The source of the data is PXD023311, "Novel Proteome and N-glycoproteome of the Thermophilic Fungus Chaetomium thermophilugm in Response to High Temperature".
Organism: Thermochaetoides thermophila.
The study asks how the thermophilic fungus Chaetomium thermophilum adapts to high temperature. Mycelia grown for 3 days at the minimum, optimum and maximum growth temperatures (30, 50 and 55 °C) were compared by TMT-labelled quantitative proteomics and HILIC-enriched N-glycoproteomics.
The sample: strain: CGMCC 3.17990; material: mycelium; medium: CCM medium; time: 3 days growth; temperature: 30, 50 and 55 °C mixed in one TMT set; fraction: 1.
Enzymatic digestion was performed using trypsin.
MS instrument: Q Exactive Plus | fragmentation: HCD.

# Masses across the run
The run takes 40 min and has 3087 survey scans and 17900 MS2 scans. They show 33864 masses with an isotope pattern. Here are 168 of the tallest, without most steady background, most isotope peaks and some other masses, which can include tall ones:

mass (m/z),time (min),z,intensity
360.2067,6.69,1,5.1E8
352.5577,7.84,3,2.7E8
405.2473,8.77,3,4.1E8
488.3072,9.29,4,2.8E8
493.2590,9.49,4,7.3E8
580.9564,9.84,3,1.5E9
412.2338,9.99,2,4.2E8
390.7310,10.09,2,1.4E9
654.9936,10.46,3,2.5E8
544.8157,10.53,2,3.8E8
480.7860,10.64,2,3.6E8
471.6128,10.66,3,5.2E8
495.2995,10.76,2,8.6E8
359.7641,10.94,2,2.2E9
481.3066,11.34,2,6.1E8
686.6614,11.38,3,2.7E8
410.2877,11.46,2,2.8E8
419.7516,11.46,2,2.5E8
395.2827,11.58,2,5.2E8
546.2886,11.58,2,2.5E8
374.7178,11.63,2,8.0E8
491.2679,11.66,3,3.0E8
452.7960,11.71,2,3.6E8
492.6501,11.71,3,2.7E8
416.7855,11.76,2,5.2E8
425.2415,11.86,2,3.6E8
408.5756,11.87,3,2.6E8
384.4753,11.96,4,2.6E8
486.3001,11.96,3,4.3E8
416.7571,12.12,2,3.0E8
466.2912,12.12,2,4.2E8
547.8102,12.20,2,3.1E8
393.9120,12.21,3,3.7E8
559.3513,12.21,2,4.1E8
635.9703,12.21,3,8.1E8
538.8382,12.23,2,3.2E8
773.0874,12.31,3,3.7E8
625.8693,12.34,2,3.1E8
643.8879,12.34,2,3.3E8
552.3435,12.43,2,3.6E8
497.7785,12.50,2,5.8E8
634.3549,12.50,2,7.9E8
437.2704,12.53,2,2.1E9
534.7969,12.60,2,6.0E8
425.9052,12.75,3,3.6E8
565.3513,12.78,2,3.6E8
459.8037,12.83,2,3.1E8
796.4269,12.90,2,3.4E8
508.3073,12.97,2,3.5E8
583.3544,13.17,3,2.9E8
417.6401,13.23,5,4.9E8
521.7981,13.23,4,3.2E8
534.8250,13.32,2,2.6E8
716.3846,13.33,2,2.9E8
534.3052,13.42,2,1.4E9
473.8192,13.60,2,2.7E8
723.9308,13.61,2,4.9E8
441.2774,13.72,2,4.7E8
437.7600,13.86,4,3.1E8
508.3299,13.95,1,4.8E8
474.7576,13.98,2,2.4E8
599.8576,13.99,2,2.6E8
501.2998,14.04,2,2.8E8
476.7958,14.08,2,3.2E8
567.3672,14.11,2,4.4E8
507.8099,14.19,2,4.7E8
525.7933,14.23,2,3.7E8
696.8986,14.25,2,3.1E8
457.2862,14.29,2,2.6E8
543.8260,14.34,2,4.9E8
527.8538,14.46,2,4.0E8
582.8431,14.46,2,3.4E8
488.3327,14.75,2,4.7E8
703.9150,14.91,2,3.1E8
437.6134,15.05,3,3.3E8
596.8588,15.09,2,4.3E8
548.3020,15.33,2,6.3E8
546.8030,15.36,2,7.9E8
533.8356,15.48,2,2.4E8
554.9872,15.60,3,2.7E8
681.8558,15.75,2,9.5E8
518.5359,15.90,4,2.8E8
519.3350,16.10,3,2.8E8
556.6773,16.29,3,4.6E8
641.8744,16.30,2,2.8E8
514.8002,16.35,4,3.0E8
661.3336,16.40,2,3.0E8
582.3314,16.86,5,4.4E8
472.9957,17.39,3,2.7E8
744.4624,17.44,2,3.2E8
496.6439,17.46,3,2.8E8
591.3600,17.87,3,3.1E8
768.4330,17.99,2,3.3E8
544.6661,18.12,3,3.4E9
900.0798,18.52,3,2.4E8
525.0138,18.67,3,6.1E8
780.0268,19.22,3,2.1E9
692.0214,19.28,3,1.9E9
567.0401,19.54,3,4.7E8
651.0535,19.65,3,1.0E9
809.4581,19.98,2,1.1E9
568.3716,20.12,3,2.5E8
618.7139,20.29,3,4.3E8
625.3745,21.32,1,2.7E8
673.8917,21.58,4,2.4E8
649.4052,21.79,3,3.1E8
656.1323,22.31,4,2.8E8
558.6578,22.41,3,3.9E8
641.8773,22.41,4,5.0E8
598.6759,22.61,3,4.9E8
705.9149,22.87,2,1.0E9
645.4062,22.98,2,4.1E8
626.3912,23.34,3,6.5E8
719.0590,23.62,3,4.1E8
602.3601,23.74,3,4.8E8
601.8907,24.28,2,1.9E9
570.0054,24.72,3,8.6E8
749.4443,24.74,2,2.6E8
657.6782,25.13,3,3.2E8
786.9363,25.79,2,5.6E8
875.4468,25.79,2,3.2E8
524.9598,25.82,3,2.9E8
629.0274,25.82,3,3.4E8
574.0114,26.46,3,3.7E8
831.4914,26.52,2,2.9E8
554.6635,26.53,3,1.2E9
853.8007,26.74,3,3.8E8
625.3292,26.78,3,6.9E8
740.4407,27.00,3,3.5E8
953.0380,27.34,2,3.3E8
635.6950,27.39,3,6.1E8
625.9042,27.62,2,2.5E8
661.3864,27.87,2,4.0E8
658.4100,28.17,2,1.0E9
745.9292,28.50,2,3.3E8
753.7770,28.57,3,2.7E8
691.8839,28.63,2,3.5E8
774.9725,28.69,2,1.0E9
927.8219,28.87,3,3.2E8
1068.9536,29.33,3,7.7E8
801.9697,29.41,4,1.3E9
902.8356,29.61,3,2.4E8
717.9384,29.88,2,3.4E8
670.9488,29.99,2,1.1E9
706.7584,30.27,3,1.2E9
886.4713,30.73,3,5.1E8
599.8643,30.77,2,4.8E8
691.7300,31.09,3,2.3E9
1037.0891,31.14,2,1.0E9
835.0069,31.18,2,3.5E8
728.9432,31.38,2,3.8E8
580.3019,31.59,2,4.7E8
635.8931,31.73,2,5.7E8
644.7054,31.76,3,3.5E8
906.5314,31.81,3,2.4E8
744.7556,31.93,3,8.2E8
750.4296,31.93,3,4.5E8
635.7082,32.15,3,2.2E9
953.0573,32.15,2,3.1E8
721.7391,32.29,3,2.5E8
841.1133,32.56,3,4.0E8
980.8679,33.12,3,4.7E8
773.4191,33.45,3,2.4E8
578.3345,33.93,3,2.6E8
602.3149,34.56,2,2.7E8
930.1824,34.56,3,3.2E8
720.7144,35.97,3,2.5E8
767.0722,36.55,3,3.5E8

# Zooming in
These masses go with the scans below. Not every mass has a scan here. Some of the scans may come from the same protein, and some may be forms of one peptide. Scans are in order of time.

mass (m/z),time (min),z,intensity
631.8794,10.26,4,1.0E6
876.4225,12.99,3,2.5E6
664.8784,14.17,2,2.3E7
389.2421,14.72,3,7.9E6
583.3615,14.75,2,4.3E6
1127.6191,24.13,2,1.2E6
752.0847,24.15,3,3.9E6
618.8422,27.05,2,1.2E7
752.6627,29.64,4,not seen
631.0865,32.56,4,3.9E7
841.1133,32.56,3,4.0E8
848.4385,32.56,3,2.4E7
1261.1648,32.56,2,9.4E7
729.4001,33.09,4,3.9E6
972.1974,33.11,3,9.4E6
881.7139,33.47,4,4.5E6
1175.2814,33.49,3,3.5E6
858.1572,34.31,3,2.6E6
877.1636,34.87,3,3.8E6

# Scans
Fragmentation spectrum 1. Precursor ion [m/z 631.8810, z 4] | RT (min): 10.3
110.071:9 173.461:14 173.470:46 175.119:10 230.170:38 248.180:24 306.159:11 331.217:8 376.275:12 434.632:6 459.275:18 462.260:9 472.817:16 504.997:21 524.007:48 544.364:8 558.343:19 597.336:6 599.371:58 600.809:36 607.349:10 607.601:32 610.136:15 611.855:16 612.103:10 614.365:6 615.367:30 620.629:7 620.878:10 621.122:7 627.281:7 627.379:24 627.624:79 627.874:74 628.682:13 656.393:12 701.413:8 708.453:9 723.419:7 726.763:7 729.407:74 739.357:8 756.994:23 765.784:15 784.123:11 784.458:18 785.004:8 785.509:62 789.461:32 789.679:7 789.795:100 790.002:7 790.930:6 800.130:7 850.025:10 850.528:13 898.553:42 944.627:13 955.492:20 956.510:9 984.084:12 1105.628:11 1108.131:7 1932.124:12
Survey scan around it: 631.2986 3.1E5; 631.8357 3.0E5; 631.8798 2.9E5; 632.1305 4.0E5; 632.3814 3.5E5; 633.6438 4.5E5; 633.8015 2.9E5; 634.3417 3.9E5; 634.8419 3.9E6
Sequence: [+229.1629]-TQVGNPEGPNK[+229.1629]PNK[+229.1629]K[+229.1629]
Certainty: high, 99%
Peak assignments:
230.170	whole tag
331.217	b1
376.275	y1
434.632	y5^3
459.275	b2
472.817	y4^2
504.997	y7^3
524.007	y8^3
558.343	b3
599.371	y10^3
615.367	b4
627.379	prec-18^4
627.624	prec-17^4
627.874	prec-17^4 M+1
656.393	y12^3
701.413	a5
729.407	b5
756.994	y7^2
785.509	y8^2
850.025	y9^2
850.528	y9^2 M+1
898.553	y10^2
944.627	y4
984.084	y12^2

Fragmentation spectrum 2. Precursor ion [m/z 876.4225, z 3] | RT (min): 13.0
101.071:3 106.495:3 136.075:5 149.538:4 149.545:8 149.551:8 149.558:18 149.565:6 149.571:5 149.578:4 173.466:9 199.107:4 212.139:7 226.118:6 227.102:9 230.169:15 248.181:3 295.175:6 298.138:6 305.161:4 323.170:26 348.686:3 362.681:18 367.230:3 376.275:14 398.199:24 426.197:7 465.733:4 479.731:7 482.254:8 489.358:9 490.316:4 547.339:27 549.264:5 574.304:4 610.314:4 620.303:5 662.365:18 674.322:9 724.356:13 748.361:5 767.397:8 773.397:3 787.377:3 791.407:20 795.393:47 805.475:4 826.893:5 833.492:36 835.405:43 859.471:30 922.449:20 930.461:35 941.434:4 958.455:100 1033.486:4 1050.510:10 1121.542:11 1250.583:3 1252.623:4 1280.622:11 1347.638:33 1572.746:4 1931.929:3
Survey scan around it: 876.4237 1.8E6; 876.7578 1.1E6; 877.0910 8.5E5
Sequence: [+229.1629]-HDQNAYPPQPEAQMEDGNK[+229.1629]
Certainty: high, 99%
Peak assignments:
101.071	imm Q
136.075	imm Y
199.107	int PE-28
226.118	int PQ
227.102	int PE
230.169	whole tag
298.138	int PEA
323.170	y4-17^2
362.681	b4^2
367.230	b1
376.275	y1
398.199	b5^2
426.197	int QPEA
479.731	b6^2
482.254	b2
490.316	y2
547.339	y3
549.264	int PPQPE
610.314	b3
620.303	int PPQPEA
662.365	y4
674.322	y10^2
724.356	b4
767.397	a5
773.397	y5-18
791.407	y5
795.393	b5
826.893	y13-17^2
835.405	y13^2
922.449	y6
930.461	a6
941.434	b6-17
958.455	b6
1033.486	y7-17
1050.510	y7
1121.542	y8
1250.583	y9
1252.623	a9
1280.622	b9
1347.638	y10
1572.746	y12

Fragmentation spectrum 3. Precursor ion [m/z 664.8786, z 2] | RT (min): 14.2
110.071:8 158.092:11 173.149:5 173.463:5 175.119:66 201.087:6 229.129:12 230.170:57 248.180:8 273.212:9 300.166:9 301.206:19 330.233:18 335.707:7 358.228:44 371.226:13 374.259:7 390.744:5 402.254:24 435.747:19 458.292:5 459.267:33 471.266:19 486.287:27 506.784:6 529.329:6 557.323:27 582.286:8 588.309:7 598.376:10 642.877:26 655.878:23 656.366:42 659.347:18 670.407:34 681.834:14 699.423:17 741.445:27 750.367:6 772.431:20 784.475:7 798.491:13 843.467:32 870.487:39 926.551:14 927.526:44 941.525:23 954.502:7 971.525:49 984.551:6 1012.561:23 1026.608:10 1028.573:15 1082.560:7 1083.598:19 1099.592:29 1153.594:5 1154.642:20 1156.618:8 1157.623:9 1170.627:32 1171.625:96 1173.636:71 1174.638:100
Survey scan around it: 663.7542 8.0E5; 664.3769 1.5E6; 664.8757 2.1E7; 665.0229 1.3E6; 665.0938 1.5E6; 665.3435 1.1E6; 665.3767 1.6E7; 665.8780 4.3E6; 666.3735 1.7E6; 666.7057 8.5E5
Sequence: [+229.1629]-QQALAEAAAAR
Certainty: high, 99%
Peak assignments:
158.092	y1-17
175.119	y1
201.087	int AE
229.129	y2-17
230.170	whole tag
300.166	y3-17
330.233	a1
358.228	b1
458.292	a2
459.267	y5
486.287	b2
529.329	a3
557.323	b3
588.309	y6
655.878	prec-18^2
656.366	prec-17^2
659.347	y7
670.407	b4
741.445	b5
772.431	y8
843.467	y9
870.487	b6
941.525	b7
954.502	y10-17
971.525	y10
1012.561	b8
1083.598	b9
1154.642	b10

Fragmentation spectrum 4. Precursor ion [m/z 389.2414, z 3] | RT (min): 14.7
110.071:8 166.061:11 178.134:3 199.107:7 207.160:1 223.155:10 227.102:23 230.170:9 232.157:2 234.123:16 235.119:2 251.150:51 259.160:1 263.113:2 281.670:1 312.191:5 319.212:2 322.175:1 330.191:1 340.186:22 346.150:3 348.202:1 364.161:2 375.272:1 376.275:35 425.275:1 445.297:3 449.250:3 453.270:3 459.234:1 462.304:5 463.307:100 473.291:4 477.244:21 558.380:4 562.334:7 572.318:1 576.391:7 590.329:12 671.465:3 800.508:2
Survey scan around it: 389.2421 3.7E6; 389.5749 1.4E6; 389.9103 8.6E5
Sequence: LHPELLSK[+229.1629]
Certainty: high, 99%
Peak assignments:
110.071	imm H
199.107	int PE-28
223.155	a2
227.102	int PE
230.170	whole tag
232.157	y2^2
235.119	int HP
251.150	b2
322.175	int PEL-18
330.191	b3-18
340.186	int PEL
346.150	int HPE-18
348.202	b3
364.161	int HPE
376.275	y1
445.297	y2-18
449.250	a4
453.270	int PELL
459.234	b4-18
463.307	y2
477.244	b4
558.380	y3-18
562.334	a5
572.318	b5-18
576.391	y3
590.329	b5
671.465	y4-18
800.508	y5-18

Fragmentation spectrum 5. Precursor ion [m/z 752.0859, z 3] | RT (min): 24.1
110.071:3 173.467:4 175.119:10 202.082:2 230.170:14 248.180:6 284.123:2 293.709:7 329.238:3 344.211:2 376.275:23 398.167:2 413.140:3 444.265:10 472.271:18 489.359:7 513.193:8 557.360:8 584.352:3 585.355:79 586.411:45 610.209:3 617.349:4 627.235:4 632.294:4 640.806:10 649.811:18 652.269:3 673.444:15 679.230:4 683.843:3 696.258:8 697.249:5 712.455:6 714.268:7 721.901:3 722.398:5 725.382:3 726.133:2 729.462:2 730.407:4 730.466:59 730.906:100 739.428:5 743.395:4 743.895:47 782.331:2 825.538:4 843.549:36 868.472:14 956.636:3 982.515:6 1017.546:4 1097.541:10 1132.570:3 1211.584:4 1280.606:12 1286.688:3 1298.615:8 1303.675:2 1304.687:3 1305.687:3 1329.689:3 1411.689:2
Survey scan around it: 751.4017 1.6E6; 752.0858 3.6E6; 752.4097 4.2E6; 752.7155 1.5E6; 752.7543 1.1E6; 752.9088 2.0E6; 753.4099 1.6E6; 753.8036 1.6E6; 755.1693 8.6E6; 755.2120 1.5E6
Sequence: [+229.1629]-NQLPGENDNSIIGSPLK[+229.1629]
Certainty: high, 99%
Peak assignments:
202.082	int NS
230.170	whole tag
284.123	int PGE
293.709	y3^2
344.211	b1
376.275	y1
398.167	int PGEN
472.271	b2
489.359	y2
513.193	int PGEND
557.360	a3
585.355	b3
586.411	y3
627.235	int PGENDN
673.444	y4
712.455	y5-18
722.398	b5-17
730.466	y5
739.428	b5
825.538	y6-18
843.549	y6
868.472	b6
956.636	y7
982.515	b7
1097.541	b8
1211.584	b9
1280.606	b10-18
1298.615	b10
1411.689	b11

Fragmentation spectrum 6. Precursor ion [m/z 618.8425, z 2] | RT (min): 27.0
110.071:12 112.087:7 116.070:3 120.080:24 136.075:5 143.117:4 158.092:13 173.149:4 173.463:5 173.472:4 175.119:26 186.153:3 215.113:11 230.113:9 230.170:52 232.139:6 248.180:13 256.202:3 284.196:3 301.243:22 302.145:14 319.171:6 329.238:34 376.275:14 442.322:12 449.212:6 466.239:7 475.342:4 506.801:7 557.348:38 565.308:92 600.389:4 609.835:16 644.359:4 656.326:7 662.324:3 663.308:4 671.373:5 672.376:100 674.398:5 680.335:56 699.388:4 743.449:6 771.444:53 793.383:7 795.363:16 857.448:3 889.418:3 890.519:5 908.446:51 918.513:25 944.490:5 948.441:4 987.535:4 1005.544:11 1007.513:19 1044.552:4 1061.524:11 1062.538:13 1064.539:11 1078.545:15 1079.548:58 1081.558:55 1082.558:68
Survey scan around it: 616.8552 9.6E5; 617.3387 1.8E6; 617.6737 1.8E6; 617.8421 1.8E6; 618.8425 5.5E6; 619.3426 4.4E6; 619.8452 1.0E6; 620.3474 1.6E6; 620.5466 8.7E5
Sequence: [+229.1629]-VLDDVFSGR
Certainty: high, 99%
Peak assignments:
112.087	imm R-17
120.080	imm F
158.092	y1-17
175.119	y1
215.113	y2-17
230.170	whole tag
232.139	y2
301.243	a1
302.145	y3-17
319.171	y3
329.238	b1
442.322	b2
449.212	y4-17
466.239	y4
557.348	b3
565.308	y5
609.835	prec-18^2
662.324	y6-18
663.308	y6-17
672.376	b4
680.335	y6
743.449	a5
771.444	b5
795.363	y7
890.519	a6
908.446	y8
918.513	b6
987.535	b7-18
1005.544	b7
1044.552	b8-18

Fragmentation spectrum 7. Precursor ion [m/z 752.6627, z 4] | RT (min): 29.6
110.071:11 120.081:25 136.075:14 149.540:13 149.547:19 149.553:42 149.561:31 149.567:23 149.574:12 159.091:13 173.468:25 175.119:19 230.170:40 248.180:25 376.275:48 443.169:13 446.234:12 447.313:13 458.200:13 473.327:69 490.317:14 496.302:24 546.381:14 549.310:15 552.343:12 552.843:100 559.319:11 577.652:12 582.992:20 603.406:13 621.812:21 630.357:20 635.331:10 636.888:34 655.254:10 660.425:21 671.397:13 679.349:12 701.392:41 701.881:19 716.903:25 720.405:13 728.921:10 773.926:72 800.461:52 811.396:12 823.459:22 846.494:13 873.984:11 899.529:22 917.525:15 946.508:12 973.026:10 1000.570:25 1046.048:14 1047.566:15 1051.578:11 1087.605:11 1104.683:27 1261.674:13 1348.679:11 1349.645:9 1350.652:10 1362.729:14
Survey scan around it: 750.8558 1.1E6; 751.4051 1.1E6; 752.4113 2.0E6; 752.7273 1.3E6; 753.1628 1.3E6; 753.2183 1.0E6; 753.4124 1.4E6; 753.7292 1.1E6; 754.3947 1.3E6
Sequence: [+229.1629]-EK[+229.1629]GFAIPAC[+57.0215]NVTSSSTVVAALEAAR
Certainty: high, 99%
Peak assignments:
120.081	imm F
175.119	y1
230.170	whole tag
443.169	int PAC[+57.0215]N
446.234	y4
496.302	b5^2
552.843	b6^2
559.319	y5
630.357	y6
636.888	b8^2
701.392	y7
716.903	b9^2
773.926	b10^2
800.461	y8
823.459	b11^2
873.984	b12^2
899.529	y9
1000.570	y10
1046.048	b16-18^2
1087.605	y11
1104.683	b6
1261.674	y13
1362.729	y14

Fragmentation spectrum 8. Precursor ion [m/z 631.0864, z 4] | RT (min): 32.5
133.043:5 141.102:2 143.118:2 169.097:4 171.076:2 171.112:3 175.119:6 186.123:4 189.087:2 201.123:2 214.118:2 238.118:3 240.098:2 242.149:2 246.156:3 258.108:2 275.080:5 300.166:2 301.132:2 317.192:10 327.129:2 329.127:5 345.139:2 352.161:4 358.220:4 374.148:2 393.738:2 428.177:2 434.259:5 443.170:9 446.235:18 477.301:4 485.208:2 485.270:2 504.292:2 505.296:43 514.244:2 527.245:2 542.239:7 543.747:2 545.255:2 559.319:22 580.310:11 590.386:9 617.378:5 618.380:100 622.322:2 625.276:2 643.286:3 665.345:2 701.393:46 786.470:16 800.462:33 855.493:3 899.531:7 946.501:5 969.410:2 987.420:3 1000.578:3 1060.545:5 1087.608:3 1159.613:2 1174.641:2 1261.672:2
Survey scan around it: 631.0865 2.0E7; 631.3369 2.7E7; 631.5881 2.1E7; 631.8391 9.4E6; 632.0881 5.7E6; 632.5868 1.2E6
Compared with scan 7, the neutral mass is about 486.31 Da lighter. Shared peaks include scan 7's y4, y5, y7, y8, y9, y10, y11 and y13. Shifted by that mass: scan 7's b6 to 618.380 (b4 here).
Sequence: [+229.1629]-GFAIPAC[+57.0215]NVTSSSTVVAALEAAR
Certainty: high, 99%
Peak assignments:
133.043	imm C(cam)
141.102	int PA-28
143.118	int VA-28
169.097	int PA
171.076	int TS-18
171.112	int VA
175.119	y1
186.123	int NV-28
189.087	int TS
201.123	int VT
214.118	int NV
242.149	int VAA
246.156	y2
275.080	int C[+57.0215]N
300.166	y3-17
317.192	y3
329.127	int PAC[+57.0215]
374.148	int C[+57.0215]NV
434.259	b2
443.170	int PAC[+57.0215]N
446.235	y4
477.301	a3
505.296	b3
542.239	int PAC[+57.0215]NV
559.319	y5
590.386	a4
618.380	b4
643.286	int PAC[+57.0215]NVT
701.393	y7
786.470	b6
800.462	y8
899.531	y9
946.501	b7
1000.578	y10
1060.545	b8
1087.608	y11
1159.613	b9
1174.641	y12
1261.672	y13

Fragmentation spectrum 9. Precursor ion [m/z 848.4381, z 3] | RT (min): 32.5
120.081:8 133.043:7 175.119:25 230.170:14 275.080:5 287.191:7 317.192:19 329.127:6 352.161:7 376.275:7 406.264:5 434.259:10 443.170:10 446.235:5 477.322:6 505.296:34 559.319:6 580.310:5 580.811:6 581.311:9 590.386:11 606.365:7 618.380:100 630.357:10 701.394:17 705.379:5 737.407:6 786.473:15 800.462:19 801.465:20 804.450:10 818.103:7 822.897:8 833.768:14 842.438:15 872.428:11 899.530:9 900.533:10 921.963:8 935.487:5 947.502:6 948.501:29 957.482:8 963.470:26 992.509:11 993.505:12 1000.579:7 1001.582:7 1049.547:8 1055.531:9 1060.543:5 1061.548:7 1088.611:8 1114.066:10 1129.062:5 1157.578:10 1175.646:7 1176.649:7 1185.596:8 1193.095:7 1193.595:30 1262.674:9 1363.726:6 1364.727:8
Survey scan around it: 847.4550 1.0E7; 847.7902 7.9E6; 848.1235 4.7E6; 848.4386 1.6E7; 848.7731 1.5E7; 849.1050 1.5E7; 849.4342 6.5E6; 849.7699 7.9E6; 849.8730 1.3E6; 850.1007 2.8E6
Sequence: unassigned

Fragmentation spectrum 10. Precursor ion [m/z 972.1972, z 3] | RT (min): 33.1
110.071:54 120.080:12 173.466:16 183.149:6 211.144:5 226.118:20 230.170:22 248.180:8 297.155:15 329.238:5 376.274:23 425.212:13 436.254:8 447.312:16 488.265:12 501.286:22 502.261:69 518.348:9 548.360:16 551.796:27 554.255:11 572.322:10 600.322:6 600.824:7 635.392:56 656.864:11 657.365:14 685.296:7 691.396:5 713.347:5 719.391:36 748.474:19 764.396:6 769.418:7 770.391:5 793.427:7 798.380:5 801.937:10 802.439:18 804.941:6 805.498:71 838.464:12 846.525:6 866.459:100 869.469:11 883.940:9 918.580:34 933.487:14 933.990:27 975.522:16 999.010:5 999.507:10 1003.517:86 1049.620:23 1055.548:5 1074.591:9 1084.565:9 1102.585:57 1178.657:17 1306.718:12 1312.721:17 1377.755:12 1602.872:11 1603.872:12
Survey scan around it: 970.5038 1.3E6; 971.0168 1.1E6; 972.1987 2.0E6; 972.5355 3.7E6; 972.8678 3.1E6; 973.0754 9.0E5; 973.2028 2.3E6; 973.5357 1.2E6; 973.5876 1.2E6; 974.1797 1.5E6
Sequence: [+229.1629]-VGDAFFHVPLPQAQEMLGISTAK[+229.1629]
Certainty: high, 99%
Peak assignments:
110.071	imm H
120.080	imm F
183.149	int PL-28
211.144	int PL
226.118	int PQ
230.170	whole tag
297.155	int PQA
329.238	b1
376.274	y1
425.212	int PQAQ
436.254	int PLPQ
447.312	y2
501.286	b3
502.261	b7^2
548.360	y3
551.796	b8^2
554.255	int PQAQE
572.322	b4
600.322	b9^2
600.824	b9^2 M+1
635.392	y4
656.864	b10^2
657.365	b10^2 M+1
685.296	int PQAQEM
691.396	a5
719.391	b5
748.474	y5
769.418	b12^2
793.427	y13-17^2
801.937	y13^2
802.439	y13^2 M+1
804.941	b13^2
805.498	y6
838.464	a6
866.459	b6
918.580	y7
933.487	b15^2
933.990	b15^2 M+1
975.522	a7
999.010	b16^2
999.507	b16^2 M+1
1003.517	b7
1049.620	y8
1055.548	b17^2
1074.591	a8
1084.565	b8-18
1102.585	b8
1178.657	y9
1306.718	y10
1312.721	b10
1377.755	y11
1602.872	y13
1603.872	y13 M+1

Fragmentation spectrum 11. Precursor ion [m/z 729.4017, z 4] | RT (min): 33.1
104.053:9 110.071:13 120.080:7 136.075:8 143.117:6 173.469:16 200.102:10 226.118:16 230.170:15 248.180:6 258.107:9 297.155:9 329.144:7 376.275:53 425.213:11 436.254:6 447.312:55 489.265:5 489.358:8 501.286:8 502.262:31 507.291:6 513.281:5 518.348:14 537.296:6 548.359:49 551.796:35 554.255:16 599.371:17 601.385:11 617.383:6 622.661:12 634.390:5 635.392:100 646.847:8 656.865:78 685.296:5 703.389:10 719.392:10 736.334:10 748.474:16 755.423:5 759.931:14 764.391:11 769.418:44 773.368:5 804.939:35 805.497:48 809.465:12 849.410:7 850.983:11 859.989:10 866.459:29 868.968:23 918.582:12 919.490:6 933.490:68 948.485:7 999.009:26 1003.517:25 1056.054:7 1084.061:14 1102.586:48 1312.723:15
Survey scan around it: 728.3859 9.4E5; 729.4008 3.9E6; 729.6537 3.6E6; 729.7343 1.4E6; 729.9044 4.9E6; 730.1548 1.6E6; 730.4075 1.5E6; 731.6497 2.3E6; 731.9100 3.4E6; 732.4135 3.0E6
The same neutral mass as scan 10, in a different charge state and at about the same time. Shared peaks include scan 10's b16^2, y1, y2, y3, y4, y5, y6 and y7.
Sequence: [+229.1629]-VGDAFFHVPLPQAQEMLGISTAK[+229.1629]
Certainty: high, 99%
Peak assignments:
104.053	imm M
110.071	imm H
120.080	imm F
200.102	int QA
226.118	int PQ
230.170	whole tag
258.107	int QE
297.155	int PQA
329.144	int AQE
376.275	y1
425.213	int PQAQ
436.254	int PLPQ
447.312	y2
501.286	b3
502.262	b7^2
507.291	int PLPQA
548.359	y3
551.796	b8^2
554.255	int PQAQE
617.383	y4-18
635.392	y4
656.865	b10^2
685.296	int PQAQEM
719.392	b5
748.474	y5
769.418	b12^2
804.939	b13^2
805.497	y6
866.459	b6
868.968	b14^2
918.582	y7
933.490	b15^2
999.009	b16^2
1003.517	b7
1084.061	b18^2
1102.586	b8
1312.723	b10

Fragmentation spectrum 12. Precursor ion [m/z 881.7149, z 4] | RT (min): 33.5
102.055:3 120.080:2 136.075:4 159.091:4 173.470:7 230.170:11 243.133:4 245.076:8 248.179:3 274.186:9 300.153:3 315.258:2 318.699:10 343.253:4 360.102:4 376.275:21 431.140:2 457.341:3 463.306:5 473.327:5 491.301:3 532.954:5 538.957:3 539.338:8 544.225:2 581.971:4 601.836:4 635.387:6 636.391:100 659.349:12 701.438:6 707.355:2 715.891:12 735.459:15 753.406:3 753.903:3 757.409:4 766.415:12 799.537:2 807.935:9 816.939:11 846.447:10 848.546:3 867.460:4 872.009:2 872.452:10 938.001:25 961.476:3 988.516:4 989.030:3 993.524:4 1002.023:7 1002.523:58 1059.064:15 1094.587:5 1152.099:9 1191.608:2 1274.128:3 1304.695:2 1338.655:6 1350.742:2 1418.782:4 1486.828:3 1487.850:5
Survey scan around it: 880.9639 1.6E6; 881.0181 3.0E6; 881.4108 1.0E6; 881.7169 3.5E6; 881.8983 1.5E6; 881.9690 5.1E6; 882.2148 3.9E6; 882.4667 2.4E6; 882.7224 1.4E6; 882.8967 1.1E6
Sequence: [+229.1629]-EK[+229.1629]EELDDITTELELADEDELVPYK[+229.1629]
Certainty: high, 99%
Peak assignments:
102.055	imm E
136.075	imm Y
230.170	whole tag
243.133	int EL
245.076	int DE
300.153	int LAD
318.699	y3^2
360.102	int DED
376.275	y1
431.140	int ADED
539.338	y2
601.836	b6^2
636.391	y3
659.349	b7^2
715.891	b8^2
735.459	y4
757.409	b9-18^2
766.415	b9^2
807.935	b10-18^2
816.939	b10^2
848.546	y5
872.452	b11-18^2
938.001	b12^2
993.524	b13-18^2
1002.523	b13^2
1059.064	b14^2
1094.587	b15^2
1152.099	b16^2
1274.128	b18^2
1338.655	b19^2

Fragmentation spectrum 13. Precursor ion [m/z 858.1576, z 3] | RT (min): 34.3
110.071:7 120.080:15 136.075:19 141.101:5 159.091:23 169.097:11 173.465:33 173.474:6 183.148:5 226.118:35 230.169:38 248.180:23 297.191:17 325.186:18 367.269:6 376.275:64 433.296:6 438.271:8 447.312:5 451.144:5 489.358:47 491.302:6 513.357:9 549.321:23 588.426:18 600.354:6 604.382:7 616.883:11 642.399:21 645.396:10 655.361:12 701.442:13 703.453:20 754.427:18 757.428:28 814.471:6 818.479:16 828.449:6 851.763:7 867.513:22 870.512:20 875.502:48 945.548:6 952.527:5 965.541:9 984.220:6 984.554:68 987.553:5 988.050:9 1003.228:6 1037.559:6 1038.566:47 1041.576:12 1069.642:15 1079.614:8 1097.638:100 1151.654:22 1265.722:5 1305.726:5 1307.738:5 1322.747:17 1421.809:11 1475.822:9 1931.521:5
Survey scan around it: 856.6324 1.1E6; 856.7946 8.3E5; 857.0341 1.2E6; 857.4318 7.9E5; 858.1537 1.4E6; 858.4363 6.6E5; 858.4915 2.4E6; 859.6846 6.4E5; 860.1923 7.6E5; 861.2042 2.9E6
Sequence: [+229.1629]-GILEDLNLPAGVIYGDDVLK[+229.1629]
Certainty: high, 99%
Peak assignments:
136.075	imm Y
141.101	int PA-28
169.097	int PA
226.118	int PAG
230.169	whole tag
325.186	int NLP
376.275	y1
438.271	int LNLP
451.144	int YGDD
489.358	y2
513.357	b3
588.426	y3
642.399	b4
703.453	y4
757.428	b5
818.479	y5
870.512	b6
875.502	y6
984.554	b7
1038.566	y7
1069.642	a8
1097.638	b8
1151.654	y8
1265.722	b10
1305.726	b11-17
1307.738	y10
1322.747	b11
1421.809	b12
1475.822	y12

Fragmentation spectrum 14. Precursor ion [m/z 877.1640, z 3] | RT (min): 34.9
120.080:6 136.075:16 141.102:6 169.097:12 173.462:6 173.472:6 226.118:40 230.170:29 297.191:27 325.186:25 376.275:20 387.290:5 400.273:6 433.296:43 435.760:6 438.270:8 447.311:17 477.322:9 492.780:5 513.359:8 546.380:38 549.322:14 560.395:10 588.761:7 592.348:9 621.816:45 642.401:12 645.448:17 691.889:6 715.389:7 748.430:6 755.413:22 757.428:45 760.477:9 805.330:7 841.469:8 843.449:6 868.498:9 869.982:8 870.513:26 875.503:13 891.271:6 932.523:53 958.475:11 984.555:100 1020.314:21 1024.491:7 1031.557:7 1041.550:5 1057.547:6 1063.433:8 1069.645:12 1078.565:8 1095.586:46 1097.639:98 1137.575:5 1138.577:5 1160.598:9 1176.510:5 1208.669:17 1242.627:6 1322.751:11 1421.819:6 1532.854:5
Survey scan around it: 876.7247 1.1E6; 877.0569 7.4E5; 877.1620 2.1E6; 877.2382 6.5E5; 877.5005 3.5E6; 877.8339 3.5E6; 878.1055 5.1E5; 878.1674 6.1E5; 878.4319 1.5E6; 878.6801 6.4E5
Sequence: unknown

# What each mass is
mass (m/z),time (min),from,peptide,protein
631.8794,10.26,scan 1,[+229.1629]-TQVGNPEGPNK[+229.1629]PNK[+229.1629]K[+229.1629],Fructose-bisphosphate aldolase (G0SD09)
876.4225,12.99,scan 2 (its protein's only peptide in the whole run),[+229.1629]-HDQNAYPPQPEAQMEDGNK[+229.1629],C2H2-type domain-containing protein (G0S0A4) (rests on one peptide)
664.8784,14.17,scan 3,[+229.1629]-QQALAEAAAAR,DUF7918 domain-containing protein (G0SAM4)
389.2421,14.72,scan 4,LHPELLSK[+229.1629],Fructose-bisphosphate aldolase (G0SD09)
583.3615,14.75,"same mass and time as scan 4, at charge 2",LHPELLSK[+229.1629],Fructose-bisphosphate aldolase (G0SD09)
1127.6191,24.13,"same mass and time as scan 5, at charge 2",[+229.1629]-NQLPGENDNSIIGSPLK[+229.1629],DUF7918 domain-containing protein (G0SAM4)
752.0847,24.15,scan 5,[+229.1629]-NQLPGENDNSIIGSPLK[+229.1629],DUF7918 domain-containing protein (G0SAM4)
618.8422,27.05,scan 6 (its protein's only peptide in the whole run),[+229.1629]-VLDDVFSGR,Acyl-CoA dehydrogenase-like protein (G0SED4) (rests on one peptide)
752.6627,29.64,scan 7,[+229.1629]-EK[+229.1629]GFAIPAC[+57.0215]NVTSSSTVVAALEAAR,Fructose-bisphosphate aldolase (G0SD09)
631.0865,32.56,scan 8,[+229.1629]-GFAIPAC[+57.0215]NVTSSSTVVAALEAAR,Fructose-bisphosphate aldolase (G0SD09)
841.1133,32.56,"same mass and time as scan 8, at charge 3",[+229.1629]-GFAIPAC[+57.0215]NVTSSSTVVAALEAAR,Fructose-bisphosphate aldolase (G0SD09)
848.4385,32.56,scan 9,no label,-
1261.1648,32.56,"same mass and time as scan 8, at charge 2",[+229.1629]-GFAIPAC[+57.0215]NVTSSSTVVAALEAAR,Fructose-bisphosphate aldolase (G0SD09)
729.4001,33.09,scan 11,[+229.1629]-VGDAFFHVPLPQAQEMLGISTAK[+229.1629],Prefoldin subunit 4 (G0RYF0)
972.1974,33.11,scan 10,[+229.1629]-VGDAFFHVPLPQAQEMLGISTAK[+229.1629],Prefoldin subunit 4 (G0RYF0)
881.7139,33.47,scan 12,[+229.1629]-EK[+229.1629]EELDDITTELELADEDELVPYK[+229.1629],Prefoldin subunit 4 (G0RYF0)
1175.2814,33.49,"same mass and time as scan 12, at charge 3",[+229.1629]-EK[+229.1629]EELDDITTELELADEDELVPYK[+229.1629],Prefoldin subunit 4 (G0RYF0)
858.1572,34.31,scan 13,[+229.1629]-GILEDLNLPAGVIYGDDVLK[+229.1629],Fructose-bisphosphate aldolase (G0SD09)
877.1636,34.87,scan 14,no label,-

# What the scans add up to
- Scans 1, 4, 7, 8 and 13: 5 peptides of Fructose-bisphosphate aldolase (CTHT_0050360, G0SD09, Chaetomium thermophilum). These scans cover residues 2-21, 28-52, 219-226 and 291-305 of its 337 residues.
- Scans 3 and 5: 2 peptides of DUF7918 domain-containing protein (CTHT_0042800, G0SAM4, Chaetomium thermophilum). These scans cover residues 203-213 and 515-531 of its 606 residues.
- Scans 10, 11 and 12: 2 peptides of Prefoldin subunit 4 (CTHT_0006460, G0RYF0, Chaetomium thermophilum). These scans cover residues 51-97 of its 135 residues.